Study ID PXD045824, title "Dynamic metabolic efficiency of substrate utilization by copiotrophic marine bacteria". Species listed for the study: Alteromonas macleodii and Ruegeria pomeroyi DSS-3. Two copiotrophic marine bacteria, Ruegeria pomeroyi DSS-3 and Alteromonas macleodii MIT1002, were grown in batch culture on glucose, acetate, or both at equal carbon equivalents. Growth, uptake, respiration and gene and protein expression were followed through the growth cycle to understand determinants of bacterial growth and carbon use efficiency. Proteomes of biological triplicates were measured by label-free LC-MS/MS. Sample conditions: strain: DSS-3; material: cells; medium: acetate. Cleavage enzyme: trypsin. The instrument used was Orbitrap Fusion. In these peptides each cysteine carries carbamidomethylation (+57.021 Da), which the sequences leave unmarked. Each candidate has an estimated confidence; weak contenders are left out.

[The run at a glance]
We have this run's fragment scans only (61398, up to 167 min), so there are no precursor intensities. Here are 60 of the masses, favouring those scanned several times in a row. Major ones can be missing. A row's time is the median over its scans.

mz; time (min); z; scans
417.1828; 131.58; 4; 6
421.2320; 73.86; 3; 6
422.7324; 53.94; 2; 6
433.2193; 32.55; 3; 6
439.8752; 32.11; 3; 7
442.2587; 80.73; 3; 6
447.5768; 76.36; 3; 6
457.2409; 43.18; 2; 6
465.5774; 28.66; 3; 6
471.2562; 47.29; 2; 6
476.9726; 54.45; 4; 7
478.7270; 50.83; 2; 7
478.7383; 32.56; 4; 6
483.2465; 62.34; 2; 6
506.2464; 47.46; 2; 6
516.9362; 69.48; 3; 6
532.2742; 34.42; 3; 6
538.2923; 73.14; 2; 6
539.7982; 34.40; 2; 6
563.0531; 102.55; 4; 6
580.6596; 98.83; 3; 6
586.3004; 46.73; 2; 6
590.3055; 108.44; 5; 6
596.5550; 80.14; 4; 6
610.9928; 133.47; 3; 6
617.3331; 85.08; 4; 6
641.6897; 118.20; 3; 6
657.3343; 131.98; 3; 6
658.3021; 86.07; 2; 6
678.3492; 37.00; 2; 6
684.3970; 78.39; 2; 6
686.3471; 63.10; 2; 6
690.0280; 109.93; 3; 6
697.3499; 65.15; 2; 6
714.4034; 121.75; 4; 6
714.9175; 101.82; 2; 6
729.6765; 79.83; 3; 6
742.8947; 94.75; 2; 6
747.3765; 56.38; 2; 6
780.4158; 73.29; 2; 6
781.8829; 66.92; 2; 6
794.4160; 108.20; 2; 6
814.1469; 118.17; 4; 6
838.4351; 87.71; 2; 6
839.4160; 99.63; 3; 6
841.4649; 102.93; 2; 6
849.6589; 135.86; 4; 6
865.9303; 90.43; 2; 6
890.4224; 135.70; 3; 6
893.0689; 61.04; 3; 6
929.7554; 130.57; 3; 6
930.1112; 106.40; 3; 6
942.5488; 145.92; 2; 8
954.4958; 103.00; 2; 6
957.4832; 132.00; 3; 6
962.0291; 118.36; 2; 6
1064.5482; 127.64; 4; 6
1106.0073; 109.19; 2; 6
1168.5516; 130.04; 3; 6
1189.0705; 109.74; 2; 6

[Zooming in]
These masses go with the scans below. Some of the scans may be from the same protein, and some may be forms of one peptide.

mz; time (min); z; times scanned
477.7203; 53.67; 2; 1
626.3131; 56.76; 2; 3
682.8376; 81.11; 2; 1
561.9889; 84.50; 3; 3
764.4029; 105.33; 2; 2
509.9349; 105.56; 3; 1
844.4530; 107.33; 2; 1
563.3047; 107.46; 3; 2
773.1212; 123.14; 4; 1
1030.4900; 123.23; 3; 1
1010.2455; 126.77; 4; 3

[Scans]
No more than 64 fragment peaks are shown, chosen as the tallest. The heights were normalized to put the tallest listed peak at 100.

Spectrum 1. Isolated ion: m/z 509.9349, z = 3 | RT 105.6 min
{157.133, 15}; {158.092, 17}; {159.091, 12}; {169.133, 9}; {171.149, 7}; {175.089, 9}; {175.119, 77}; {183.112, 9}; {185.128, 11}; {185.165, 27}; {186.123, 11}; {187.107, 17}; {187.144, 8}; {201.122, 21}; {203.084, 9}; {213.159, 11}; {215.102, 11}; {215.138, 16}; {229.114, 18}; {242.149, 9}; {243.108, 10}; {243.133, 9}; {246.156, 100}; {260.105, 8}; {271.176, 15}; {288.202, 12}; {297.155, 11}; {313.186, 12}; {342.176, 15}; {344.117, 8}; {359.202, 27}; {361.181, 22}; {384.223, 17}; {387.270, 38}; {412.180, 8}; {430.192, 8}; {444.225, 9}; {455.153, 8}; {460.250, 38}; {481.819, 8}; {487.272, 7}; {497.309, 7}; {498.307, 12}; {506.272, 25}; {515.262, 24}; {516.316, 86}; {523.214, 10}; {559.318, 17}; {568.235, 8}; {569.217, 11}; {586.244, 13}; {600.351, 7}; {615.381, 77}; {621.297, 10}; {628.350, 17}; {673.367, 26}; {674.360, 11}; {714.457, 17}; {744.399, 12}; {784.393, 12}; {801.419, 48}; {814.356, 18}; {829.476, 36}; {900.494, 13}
Fragment matches:
* 175.119 = y_1 +R
* 288.202 = y_2 +L
* 387.270 = y_3 +V
* 516.316 = y_4 +E
* 615.381 = y_5 +V
* 829.476 = y_7 +DV
* 243.133 = b_2 +LE
* 586.244 = b_6
* 814.356 = b_8 +LD
* 158.092 = y_1-NH3
* 271.176 = y_2-NH3
* 498.307 = y_4-H2O
* 568.235 = b_6-H2O
* 569.217 = b_6-NH3
* 215.138 = a_2
* 342.176 = internal GNGL
* 344.117 = internal DGNG
Suggested sequence: LEDGNGLDVVEVLR
Probability: 0.90
Next best: nothing close
Source protein: Photosynthetic apparatus regulatory protein RegA (regA, A0A5C6)
Further peaks fit a co-eluting peptide: MAGALALVGANVVDAR/3 at m/z 509.95, with b_2 203.084, y_2 246.156, b_3 260.105, y_3 361.181, b_5 444.225, y_4 460.250, b_6 515.262, y_5 559.318, b_7 628.350, y_7 744.399, y_8 801.419

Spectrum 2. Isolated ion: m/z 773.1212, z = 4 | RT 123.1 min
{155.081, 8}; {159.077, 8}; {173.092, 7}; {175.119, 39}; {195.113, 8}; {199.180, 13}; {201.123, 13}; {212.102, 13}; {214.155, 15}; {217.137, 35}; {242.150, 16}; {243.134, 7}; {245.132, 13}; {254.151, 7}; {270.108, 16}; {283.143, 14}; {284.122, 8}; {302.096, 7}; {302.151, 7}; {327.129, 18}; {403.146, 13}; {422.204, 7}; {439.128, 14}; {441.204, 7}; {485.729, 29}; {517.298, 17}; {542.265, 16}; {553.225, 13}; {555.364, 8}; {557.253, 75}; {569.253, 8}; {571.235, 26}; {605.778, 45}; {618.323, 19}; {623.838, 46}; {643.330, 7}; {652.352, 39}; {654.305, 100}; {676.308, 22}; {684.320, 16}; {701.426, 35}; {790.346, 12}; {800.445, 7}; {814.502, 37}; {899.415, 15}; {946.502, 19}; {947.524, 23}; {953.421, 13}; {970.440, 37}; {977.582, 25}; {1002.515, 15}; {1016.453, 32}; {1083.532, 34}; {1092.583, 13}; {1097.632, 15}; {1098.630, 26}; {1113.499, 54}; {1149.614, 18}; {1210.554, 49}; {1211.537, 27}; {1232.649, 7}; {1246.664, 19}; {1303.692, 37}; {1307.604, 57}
Fragment matches:
* 175.119 = y_1 +R
* 676.308 = y_6
* 790.346 = y_7 +N
* 1016.453 = y_9 +PE
* 1113.499 = y_10 +P
* 557.253 = y_10++
* 1210.554 = y_11 +P
* 605.778 = y_11++
* 1307.604 = y_12 +P
* 654.305 = y_12++
* 284.122 = b_3 +PAD
* 571.235 = b_6 +ATD
* 684.320 = b_7 +I
* 899.415 = b_9 +TN
* 970.440 = b_10 +A
* 1083.532 = b_11 +L
* 553.225 = b_6-H2O
* 953.421 = b_10-NH3
* 155.081 = internal AT-H2O
* 159.077 = internal TG
* 173.092 = internal AT
* 195.113 = internal PP
* 212.102 = internal NP
* 243.134 = internal EL
* 302.096 = internal GDE
* 403.146 = internal DATD
Suggested sequence: PADATDITNALLATGDELPPPPENPMSADR
Probability: 0.90
Next best: nothing close
Source protein: Photosynthetic apparatus regulatory protein RegA (regA, A0A5C6)

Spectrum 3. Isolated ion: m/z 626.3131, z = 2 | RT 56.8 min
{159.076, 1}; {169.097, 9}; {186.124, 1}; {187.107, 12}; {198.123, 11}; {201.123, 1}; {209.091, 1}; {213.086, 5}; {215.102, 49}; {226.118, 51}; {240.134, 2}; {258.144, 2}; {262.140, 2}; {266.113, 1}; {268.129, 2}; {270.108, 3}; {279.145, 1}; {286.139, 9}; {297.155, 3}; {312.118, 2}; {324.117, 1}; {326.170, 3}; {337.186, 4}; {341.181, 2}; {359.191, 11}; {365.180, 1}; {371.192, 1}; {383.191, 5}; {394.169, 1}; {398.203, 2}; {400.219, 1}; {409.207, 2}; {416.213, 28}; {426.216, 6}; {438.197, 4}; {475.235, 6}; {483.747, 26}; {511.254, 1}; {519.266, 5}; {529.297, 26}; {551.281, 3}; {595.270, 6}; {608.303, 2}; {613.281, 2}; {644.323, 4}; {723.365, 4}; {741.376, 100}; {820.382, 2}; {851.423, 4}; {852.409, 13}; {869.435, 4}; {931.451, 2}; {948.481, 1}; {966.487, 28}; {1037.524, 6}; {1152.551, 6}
Fragment matches:
* 262.140 = y_2 +DK
* 359.191 = y_3 +P
* 416.213 = y_4 +G
* 529.297 = y_5 +I
* 644.323 = y_6 +D
* 741.376 = y_7 +P
* 371.192 = y_7++
* 869.435 = y_8 +Q
* 966.487 = y_9 +P
* 483.747 = y_9++
* 1037.524 = y_10 +A
* 519.266 = y_10++
* 1152.551 = y_11 +D
* 215.102 = b_2 +VD
* 286.139 = b_3 +A
* 383.191 = b_4 +P
* 511.254 = b_5 +Q
* 608.303 = b_6 +P
* 341.181 = y_3-H2O
* 398.203 = y_4-H2O
* 723.365 = y_7-H2O
* 851.423 = y_8-H2O
* 852.409 = y_8-NH3
* 426.216 = y_8-H2O++
* 948.481 = y_9-H2O
* 475.235 = y_9-NH3++
* 268.129 = b_3-H2O
* 365.180 = b_4-H2O
* 187.107 = a_2
* 258.144 = a_3
* 169.097 = internal AP
* 198.123 = internal PQ-CO
* 213.086 = internal PD
* 226.118 = internal PQ
* 270.108 = internal GPD
* 297.155 = internal APQ
* 326.170 = internal PDI
* 438.197 = internal PQPD
* 551.281 = internal PQPDI
* 595.270 = internal PDIGPD
Suggested sequence: VDAPQPDIGPDK
Probability: 0.99
Next best: nothing close
Source protein: Photosynthetic apparatus regulatory protein RegA (regA, A0A5C6)

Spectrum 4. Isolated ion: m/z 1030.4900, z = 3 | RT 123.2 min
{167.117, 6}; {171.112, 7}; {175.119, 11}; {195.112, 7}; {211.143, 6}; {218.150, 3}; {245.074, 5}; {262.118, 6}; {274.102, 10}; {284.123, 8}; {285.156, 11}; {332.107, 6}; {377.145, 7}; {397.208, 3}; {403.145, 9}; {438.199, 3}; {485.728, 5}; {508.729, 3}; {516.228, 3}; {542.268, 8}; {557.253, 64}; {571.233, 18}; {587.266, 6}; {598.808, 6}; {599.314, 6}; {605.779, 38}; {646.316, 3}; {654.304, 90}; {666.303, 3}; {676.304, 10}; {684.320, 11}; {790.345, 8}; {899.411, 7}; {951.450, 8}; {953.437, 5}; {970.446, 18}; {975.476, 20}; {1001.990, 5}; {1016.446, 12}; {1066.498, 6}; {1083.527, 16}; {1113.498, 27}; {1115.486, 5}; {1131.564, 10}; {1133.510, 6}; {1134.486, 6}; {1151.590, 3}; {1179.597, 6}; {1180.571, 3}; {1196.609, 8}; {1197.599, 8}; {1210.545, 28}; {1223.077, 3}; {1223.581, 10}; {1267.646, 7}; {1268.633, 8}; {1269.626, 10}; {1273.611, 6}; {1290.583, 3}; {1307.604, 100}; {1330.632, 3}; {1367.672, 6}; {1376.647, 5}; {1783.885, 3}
Same neutral mass as scan 2, in a different charge state and at about the same time. Shared peaks include scan 2's y_7, y_9, y_10, y_10++, y_11, y_11++, y_12 and y_12++.
Fragment matches:
* 175.119 = y_1 +R
* 676.304 = y_6
* 790.345 = y_7 +N
* 1016.446 = y_9 +PE
* 508.729 = y_9++
* 1113.498 = y_10 +P
* 557.253 = y_10++
* 1210.545 = y_11 +P
* 605.779 = y_11++
* 1307.604 = y_12 +P
* 654.304 = y_12++
* 284.123 = b_3 +PAD
* 571.233 = b_6 +ATD
* 684.320 = b_7 +I
* 899.411 = b_9 +TN
* 970.446 = b_10 +A
* 1083.527 = b_11 +L
* 1196.609 = b_12 +L
* 1267.646 = b_13 +A
* 1290.583 = y_12-NH3
* 438.199 = b_5-H2O
* 666.303 = b_7-H2O
* 1066.498 = b_11-NH3
* 1179.597 = b_12-NH3
* 167.117 = internal PP-CO
* 195.112 = internal PP
* 211.143 = internal LP
* 245.074 = internal DE
* 274.102 = internal TGD
* 403.145 = internal DATD
Suggested sequence: PADATDITNALLATGDELPPPPENPMSADR
Probability: 0.99
Next best: nothing close
Source protein: Photosynthetic apparatus regulatory protein RegA (regA, A0A5C6)

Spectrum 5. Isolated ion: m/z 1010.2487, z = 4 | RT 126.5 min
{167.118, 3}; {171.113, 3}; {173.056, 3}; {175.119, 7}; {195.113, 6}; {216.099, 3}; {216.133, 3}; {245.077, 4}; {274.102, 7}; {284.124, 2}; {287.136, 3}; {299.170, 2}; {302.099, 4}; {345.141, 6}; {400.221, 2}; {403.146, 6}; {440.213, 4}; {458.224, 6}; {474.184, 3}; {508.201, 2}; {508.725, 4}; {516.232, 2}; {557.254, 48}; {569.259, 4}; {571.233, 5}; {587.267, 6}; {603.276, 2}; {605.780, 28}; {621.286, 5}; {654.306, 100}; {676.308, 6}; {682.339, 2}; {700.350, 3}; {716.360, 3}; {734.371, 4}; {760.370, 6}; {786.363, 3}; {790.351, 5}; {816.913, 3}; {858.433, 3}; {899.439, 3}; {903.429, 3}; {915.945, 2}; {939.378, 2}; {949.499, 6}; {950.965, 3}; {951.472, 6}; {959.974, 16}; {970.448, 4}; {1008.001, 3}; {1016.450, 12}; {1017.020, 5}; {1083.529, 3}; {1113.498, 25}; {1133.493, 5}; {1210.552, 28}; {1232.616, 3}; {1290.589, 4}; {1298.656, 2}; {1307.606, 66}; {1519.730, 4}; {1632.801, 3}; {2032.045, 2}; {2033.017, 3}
Relative to scan 2, this peptide measures about 948.51 Da heavier. Shared peaks include scan 2's y_7, y_9, y_10, y_10++, y_11, y_11++, y_12 and y_12++. Shifted by that mass: scan 2's b_3 to 1232.616 (b_12 here), b_6 to 1519.730 (b_15 here), b_7 to 1632.801 (b_16 here).
Fragment matches:
* 175.119 = y_1 +R
* 676.308 = y_6
* 790.351 = y_7 +N
* 1016.450 = y_9 +PE
* 508.725 = y_9++
* 1113.498 = y_10 +P
* 557.254 = y_10++
* 1210.552 = y_11 +P
* 605.780 = y_11++
* 1307.606 = y_12 +P
* 654.306 = y_12++
* 171.113 = b_2 +IG
* 458.224 = b_5 +ATD
* 621.286 = b_6 +Y
* 734.371 = b_7 +L
* 949.499 = b_9 +SK
* 1232.616 = b_12 +PAD
* 1519.730 = b_15 +ATD
* 760.370 = b_15++
* 1632.801 = b_16 +I
* 816.913 = b_16++
* 959.974 = b_19++ +TNA
* 216.099 = y_4-NH3++
* 1290.589 = y_12-NH3
* 440.213 = b_5-H2O
* 603.276 = b_6-H2O
* 716.360 = b_7-H2O
* 858.433 = b_17-H2O++
* 915.945 = b_18-NH3++
* 950.965 = b_19-H2O++
* 1008.001 = b_20-NH3++
* 167.118 = internal PP-CO
* 173.056 = internal GD
* 195.113 = internal PP
* 216.133 = internal SK
* 245.077 = internal DE
* 274.102 = internal TGD
* 284.124 = internal PAD
* 287.136 = internal TNA
* 299.170 = internal NAL
* 302.099 = internal GDE
* 345.141 = internal GATD
* 400.221 = internal ITNA
* 403.146 = internal DATD
* 571.233 = internal PADATD
Suggested sequence: IGATDYLSKPADATDITNALLATGDELPPPPENPMSADR
Probability: 0.90
Next best: nothing close
Source protein: Photosynthetic apparatus regulatory protein RegA (regA, A0A5C6)

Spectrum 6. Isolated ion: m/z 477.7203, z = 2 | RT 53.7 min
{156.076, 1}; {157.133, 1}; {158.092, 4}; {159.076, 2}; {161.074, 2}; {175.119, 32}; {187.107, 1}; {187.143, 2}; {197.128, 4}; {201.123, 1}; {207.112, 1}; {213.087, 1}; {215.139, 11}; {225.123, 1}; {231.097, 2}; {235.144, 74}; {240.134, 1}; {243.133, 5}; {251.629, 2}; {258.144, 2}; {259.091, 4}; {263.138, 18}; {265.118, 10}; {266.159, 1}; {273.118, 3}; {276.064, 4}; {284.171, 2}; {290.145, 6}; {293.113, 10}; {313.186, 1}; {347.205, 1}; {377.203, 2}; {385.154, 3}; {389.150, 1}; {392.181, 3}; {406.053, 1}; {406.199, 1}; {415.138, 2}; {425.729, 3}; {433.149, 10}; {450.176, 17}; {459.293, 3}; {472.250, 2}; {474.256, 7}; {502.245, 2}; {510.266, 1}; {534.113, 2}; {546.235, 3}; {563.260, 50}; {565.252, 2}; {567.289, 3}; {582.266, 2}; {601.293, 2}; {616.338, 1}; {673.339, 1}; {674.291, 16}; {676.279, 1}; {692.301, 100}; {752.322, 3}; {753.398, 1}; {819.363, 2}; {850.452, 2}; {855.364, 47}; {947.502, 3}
Fragment matches:
* 175.119 = y_1 +R
* 290.145 = y_2 +D
* 450.176 = y_3 +C
* 563.260 = y_4 +L
* 692.301 = y_5 +E
* 855.364 = y_6 +Y
* 263.138 = b_2 +VY
* 392.181 = b_3 +E
* 158.092 = y_1-NH3
* 273.118 = y_2-NH3
* 433.149 = y_3-NH3
* 546.235 = y_4-NH3
* 674.291 = y_5-H2O
* 235.144 = a_2
* 215.139 = internal EL-CO
* 225.123 = internal EL-H2O
* 243.133 = internal EL
* 265.118 = internal YE-CO
* 276.064 = internal CD
* 293.113 = internal YE
* 389.150 = internal LCD
* 406.199 = internal YEL
Suggested sequence: VYELCDR
Probability: 0.99
Next best: nothing close
Source protein: Photosynthetic apparatus regulatory protein RegA (regA, A0A5C6)

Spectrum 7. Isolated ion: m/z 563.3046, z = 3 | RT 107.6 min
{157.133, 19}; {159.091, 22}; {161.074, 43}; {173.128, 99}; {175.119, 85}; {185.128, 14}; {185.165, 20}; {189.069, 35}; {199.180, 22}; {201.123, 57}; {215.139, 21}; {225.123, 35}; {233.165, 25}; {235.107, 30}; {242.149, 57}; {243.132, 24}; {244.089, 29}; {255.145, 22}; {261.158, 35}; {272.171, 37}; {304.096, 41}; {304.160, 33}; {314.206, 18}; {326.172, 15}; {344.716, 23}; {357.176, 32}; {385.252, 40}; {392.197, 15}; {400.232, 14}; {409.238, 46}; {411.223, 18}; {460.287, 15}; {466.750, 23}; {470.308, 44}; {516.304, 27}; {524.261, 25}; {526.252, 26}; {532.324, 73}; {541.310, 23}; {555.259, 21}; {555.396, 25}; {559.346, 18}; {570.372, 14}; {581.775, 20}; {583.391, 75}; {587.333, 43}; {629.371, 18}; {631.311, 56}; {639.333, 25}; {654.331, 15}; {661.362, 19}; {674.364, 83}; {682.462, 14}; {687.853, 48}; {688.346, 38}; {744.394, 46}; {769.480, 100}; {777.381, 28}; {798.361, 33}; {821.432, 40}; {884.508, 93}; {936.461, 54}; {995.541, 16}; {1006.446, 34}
Fragment matches:
* 175.119 = y_1 +R
* 344.716 = y_5++
* 409.238 = y_6++ +E
* 466.750 = y_7++ +D
* 524.261 = y_8++ +D
* 581.775 = y_9++ +D
* 631.311 = y_10++ +V
* 687.853 = y_11++ +L
* 744.394 = y_12++ +L
* 201.123 = b_2 +SL
* 314.206 = b_3 +L
* 400.232 = y_6-H2O++
* 173.128 = a_2
Suggested sequence: SLLLVDDDEPFLRR
Probability: 0.99
Next best: nothing close
Source protein: Photosynthetic apparatus regulatory protein RegA (regA, A0A5C6)

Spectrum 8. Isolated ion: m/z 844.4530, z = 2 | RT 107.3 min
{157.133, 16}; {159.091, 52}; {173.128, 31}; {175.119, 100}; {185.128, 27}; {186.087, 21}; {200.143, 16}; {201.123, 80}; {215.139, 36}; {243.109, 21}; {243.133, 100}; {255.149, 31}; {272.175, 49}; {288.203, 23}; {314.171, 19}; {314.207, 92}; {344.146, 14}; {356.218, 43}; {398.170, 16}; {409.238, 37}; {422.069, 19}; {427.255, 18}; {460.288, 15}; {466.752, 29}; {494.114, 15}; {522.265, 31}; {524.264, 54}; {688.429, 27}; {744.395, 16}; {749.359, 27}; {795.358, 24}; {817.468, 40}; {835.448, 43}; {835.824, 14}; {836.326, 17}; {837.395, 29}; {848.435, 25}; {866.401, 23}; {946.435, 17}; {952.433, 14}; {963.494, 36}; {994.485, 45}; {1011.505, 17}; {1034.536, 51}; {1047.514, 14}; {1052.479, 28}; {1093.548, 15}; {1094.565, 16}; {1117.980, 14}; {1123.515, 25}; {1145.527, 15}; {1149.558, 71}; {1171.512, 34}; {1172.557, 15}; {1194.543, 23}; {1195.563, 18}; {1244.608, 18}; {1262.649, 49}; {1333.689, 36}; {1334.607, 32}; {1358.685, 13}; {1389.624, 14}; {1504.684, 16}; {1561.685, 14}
Same neutral mass as scan 7, in a different charge state and at about the same time. The peaks in common include that scan's b_2, b_3, y_1, y_7++, y_8++ and y_12++.
Fragment matches:
* 175.119 = y_1 +R
* 688.429 = y_5
* 817.468 = y_6 +E
* 466.752 = y_7++ +D
* 1047.514 = y_8 +D
* 524.264 = y_8++
* 744.395 = y_12++
* 201.123 = b_2 +SL
* 314.207 = b_3 +L
* 1244.608 = b_11
* 1145.527 = y_9-NH3
* 173.128 = a_2
* 835.448 = p-H2O++
Suggested sequence: SLLLVDDDEPFLRR
Probability: 0.99
Next best: nothing close
Source protein: Photosynthetic apparatus regulatory protein RegA (regA, A0A5C6)
Further peaks fit a co-eluting peptide: IELALDAQNNFTALR/2 at m/z 844.95, with b_2 243.133, y_2 288.203, b_3 356.218, b_4 427.255, y_4 460.288, y_8 963.494, y_9 1034.536, y_10 1149.558, y_11 1262.649, y_12 1333.689

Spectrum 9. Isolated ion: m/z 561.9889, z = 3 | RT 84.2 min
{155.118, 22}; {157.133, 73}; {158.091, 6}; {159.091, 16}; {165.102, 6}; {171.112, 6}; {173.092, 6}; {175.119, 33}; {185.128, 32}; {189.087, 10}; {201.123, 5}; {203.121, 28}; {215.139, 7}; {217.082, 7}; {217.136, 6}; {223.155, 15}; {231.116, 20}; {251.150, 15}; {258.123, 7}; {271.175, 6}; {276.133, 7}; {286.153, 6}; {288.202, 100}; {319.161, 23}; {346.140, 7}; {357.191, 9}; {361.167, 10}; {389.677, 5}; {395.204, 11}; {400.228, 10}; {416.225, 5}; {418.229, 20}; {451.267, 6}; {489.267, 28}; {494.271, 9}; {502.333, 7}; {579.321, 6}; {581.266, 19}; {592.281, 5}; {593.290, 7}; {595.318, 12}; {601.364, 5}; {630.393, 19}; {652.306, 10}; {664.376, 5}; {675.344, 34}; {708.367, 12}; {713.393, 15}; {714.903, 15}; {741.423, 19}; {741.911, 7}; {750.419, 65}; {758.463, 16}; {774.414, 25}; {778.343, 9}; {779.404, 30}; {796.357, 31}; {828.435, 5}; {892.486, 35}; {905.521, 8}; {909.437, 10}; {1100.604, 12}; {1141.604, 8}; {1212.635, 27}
Fragment matches:
* 175.119 = y_1 +R
* 288.202 = y_2 +L
* 601.364 = y_5 +VVD
* 1100.604 = y_10
* 664.376 = y_12++ +AR
* 714.903 = y_13++ +T
* 750.419 = y_14++ +A
* 185.128 = b_2 +AI
* 158.091 = y_1-NH3
* 271.175 = y_2-NH3
* 741.911 = y_14-NH3++
* 157.133 = a_2
* 400.228 = internal ATAR
Suggested sequence: AIATARPPAYAVVDLR
Probability: 0.99
Next best: nothing close
Source protein: Photosynthetic apparatus regulatory protein RegA (regA, A0A5C6)

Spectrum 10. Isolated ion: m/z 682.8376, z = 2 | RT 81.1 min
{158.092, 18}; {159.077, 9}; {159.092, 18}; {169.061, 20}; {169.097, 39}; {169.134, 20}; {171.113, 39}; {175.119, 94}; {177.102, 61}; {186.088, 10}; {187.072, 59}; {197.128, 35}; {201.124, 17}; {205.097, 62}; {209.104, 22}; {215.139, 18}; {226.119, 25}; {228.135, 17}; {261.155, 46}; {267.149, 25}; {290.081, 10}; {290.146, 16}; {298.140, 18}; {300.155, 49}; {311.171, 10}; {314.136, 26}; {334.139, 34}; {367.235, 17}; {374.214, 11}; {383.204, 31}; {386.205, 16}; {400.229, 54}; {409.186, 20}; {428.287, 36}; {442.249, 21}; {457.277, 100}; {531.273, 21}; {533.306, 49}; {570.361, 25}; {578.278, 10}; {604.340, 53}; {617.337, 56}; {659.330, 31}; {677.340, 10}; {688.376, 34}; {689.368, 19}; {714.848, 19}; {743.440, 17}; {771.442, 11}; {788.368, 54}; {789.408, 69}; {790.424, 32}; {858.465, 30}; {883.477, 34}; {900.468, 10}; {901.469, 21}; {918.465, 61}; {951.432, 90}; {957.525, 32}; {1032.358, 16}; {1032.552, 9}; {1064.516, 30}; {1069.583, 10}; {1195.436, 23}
Fragment matches:
* 175.119 = y_1 +R
* 374.214 = y_4 +AAG
* 617.337 = y_7 +GSV
* 688.376 = y_8 +A
* 918.465 = y_10 +ET
* 205.097 = b_2 +GF
* 334.139 = b_3 +E
* 158.092 = y_1-NH3
* 386.205 = y_9-H2O++
* 177.102 = a_2
Suggested sequence: GFEIETAGSVAAGR
Probability: 0.90
Next best: nothing close
Source protein: Photosynthetic apparatus regulatory protein RegA (regA, A0A5C6)
Further peaks fit a co-eluting peptide: EGLLYEQMPQR/2 at m/z 682.34, with b_2 187.072, b_3 300.155, y_3 400.229, y_4 531.273, y_5 659.330, y_6 788.368, y_7 951.432, y_8 1064.516

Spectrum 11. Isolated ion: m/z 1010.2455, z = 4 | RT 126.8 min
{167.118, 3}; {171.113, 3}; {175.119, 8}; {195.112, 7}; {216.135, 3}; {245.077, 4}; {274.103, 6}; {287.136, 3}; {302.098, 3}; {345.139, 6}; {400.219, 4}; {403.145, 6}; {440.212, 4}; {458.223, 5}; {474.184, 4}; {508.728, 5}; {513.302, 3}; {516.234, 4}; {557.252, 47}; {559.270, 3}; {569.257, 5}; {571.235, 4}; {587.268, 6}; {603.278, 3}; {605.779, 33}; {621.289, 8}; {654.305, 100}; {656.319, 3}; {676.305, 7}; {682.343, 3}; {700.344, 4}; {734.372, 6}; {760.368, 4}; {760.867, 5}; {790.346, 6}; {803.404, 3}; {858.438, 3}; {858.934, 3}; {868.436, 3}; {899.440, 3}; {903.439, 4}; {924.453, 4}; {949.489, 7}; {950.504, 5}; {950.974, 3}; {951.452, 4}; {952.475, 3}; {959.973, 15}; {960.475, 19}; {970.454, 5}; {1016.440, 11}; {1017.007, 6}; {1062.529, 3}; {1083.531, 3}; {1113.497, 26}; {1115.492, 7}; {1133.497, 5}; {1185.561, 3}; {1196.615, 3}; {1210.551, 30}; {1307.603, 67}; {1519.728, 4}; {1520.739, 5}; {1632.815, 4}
The same precursor as scan 5 and at about the same time. Shared peaks include that scan's y_9, y_9++, y_10, y_10++, y_11, y_11++, y_12 and y_12++.
Fragment matches:
* 175.119 = y_1 +R
* 676.305 = y_6
* 790.346 = y_7 +N
* 1016.440 = y_9 +PE
* 508.728 = y_9++
* 1113.497 = y_10 +P
* 557.252 = y_10++
* 1210.551 = y_11 +P
* 605.779 = y_11++
* 1307.603 = y_12 +P
* 654.305 = y_12++
* 171.113 = b_2 +IG
* 458.223 = b_5 +ATD
* 621.289 = b_6 +Y
* 734.372 = b_7 +L
* 949.489 = b_9 +SK
* 1519.728 = b_15
* 760.368 = b_15++
* 1632.815 = b_16 +I
* 924.453 = b_18++ +TN
* 959.973 = b_19++ +A
* 440.212 = b_5-H2O
* 603.278 = b_6-H2O
* 950.974 = b_19-H2O++
* 951.452 = b_19-NH3++
* 167.118 = internal PP-CO
* 195.112 = internal PP
* 216.135 = internal SK
* 245.077 = internal DE
* 274.103 = internal TGD
* 287.136 = internal TNA
* 302.098 = internal GDE
* 345.139 = internal GATD
* 400.219 = internal ITNA
* 403.145 = internal DATD
* 571.235 = internal PADATD
* 760.867 = b_15++ 13C
* 960.475 = b_19++ 13C
* 1520.739 = b_15 13C
Suggested sequence: IGATDYLSKPADATDITNALLATGDELPPPPENPMSADR
Probability: 0.90
Next best: nothing close
Source protein: Photosynthetic apparatus regulatory protein RegA (regA, A0A5C6)

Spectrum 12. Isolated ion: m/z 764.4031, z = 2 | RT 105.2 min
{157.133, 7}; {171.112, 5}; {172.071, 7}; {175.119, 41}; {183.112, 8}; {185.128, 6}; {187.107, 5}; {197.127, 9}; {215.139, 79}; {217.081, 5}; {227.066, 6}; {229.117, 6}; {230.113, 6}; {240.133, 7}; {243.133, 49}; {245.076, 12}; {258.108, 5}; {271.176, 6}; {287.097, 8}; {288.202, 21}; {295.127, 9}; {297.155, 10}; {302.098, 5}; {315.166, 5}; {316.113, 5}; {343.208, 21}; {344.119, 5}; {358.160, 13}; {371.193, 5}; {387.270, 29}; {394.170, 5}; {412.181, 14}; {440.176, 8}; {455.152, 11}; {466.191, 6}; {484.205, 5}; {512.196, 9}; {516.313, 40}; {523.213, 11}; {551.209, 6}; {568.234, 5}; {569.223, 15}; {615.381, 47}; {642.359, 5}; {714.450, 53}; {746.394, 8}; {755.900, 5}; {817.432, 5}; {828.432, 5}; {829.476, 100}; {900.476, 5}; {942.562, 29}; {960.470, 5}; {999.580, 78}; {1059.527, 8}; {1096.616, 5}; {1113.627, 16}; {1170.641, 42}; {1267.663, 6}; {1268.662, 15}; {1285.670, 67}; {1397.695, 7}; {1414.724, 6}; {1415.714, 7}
Same neutral mass as scan 1, at another charge and at about the same time. The peaks in common include scan 1's b_2, y_1, y_2, y_3, y_4, y_5 and y_7.
Fragment matches:
* 175.119 = y_1 +R
* 288.202 = y_2 +L
* 387.270 = y_3 +V
* 516.313 = y_4 +E
* 615.381 = y_5 +V
* 714.450 = y_6 +V
* 829.476 = y_7 +D
* 942.562 = y_8 +L
* 999.580 = y_9 +G
* 1113.627 = y_10 +N
* 1170.641 = y_11 +G
* 1285.670 = y_12 +D
* 1414.724 = y_13 +E
* 243.133 = b_2 +LE
* 358.160 = b_3 +D
* 271.176 = y_2-NH3
* 1267.663 = y_12-H2O
* 1397.695 = y_13-NH3
* 512.196 = b_5-NH3
* 568.234 = b_6-H2O
* 569.223 = b_6-NH3
* 215.139 = a_2
* 171.112 = internal GL
* 172.071 = internal GN
* 217.081 = internal ED-CO
* 227.066 = internal ED-H2O
* 229.117 = internal LD
* 245.076 = internal ED
* 287.097 = internal DGN
* 302.098 = internal EDG
* 344.119 = internal DGNG
Suggested sequence: LEDGNGLDVVEVLR
Probability: 0.99
Next best: nothing close
Source protein: Photosynthetic apparatus regulatory protein RegA (regA, A0A5C6)

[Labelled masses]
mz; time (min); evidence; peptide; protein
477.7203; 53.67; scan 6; VYELCDR; regA
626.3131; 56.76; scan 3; VDAPQPDIGPDK; regA
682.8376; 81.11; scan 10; GFEIETAGSVAAGR; regA
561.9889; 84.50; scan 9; AIATARPPAYAVVDLR; regA
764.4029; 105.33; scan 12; LEDGNGLDVVEVLR; regA
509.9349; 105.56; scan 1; LEDGNGLDVVEVLR; regA
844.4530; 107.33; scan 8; SLLLVDDDEPFLRR; regA
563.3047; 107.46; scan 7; SLLLVDDDEPFLRR; regA
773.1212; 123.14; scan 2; PADATDITNALLATGDELPPPPENPMSADR; regA
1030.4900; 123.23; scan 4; PADATDITNALLATGDELPPPPENPMSADR; regA
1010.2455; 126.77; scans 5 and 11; IGATDYLSKPADATDITNALLATGDELPPPPENPMSADR; regA

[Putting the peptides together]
- Scans 1, 2, 3, 4, 5, 6, 7, 8, 9, 10, 11 and 12: 8 peptides of Photosynthetic apparatus regulatory protein RegA (regA, A0A5C6). These scans cover residues 2-27, 36-79, 105-143 and 152-158 of its 184 residues.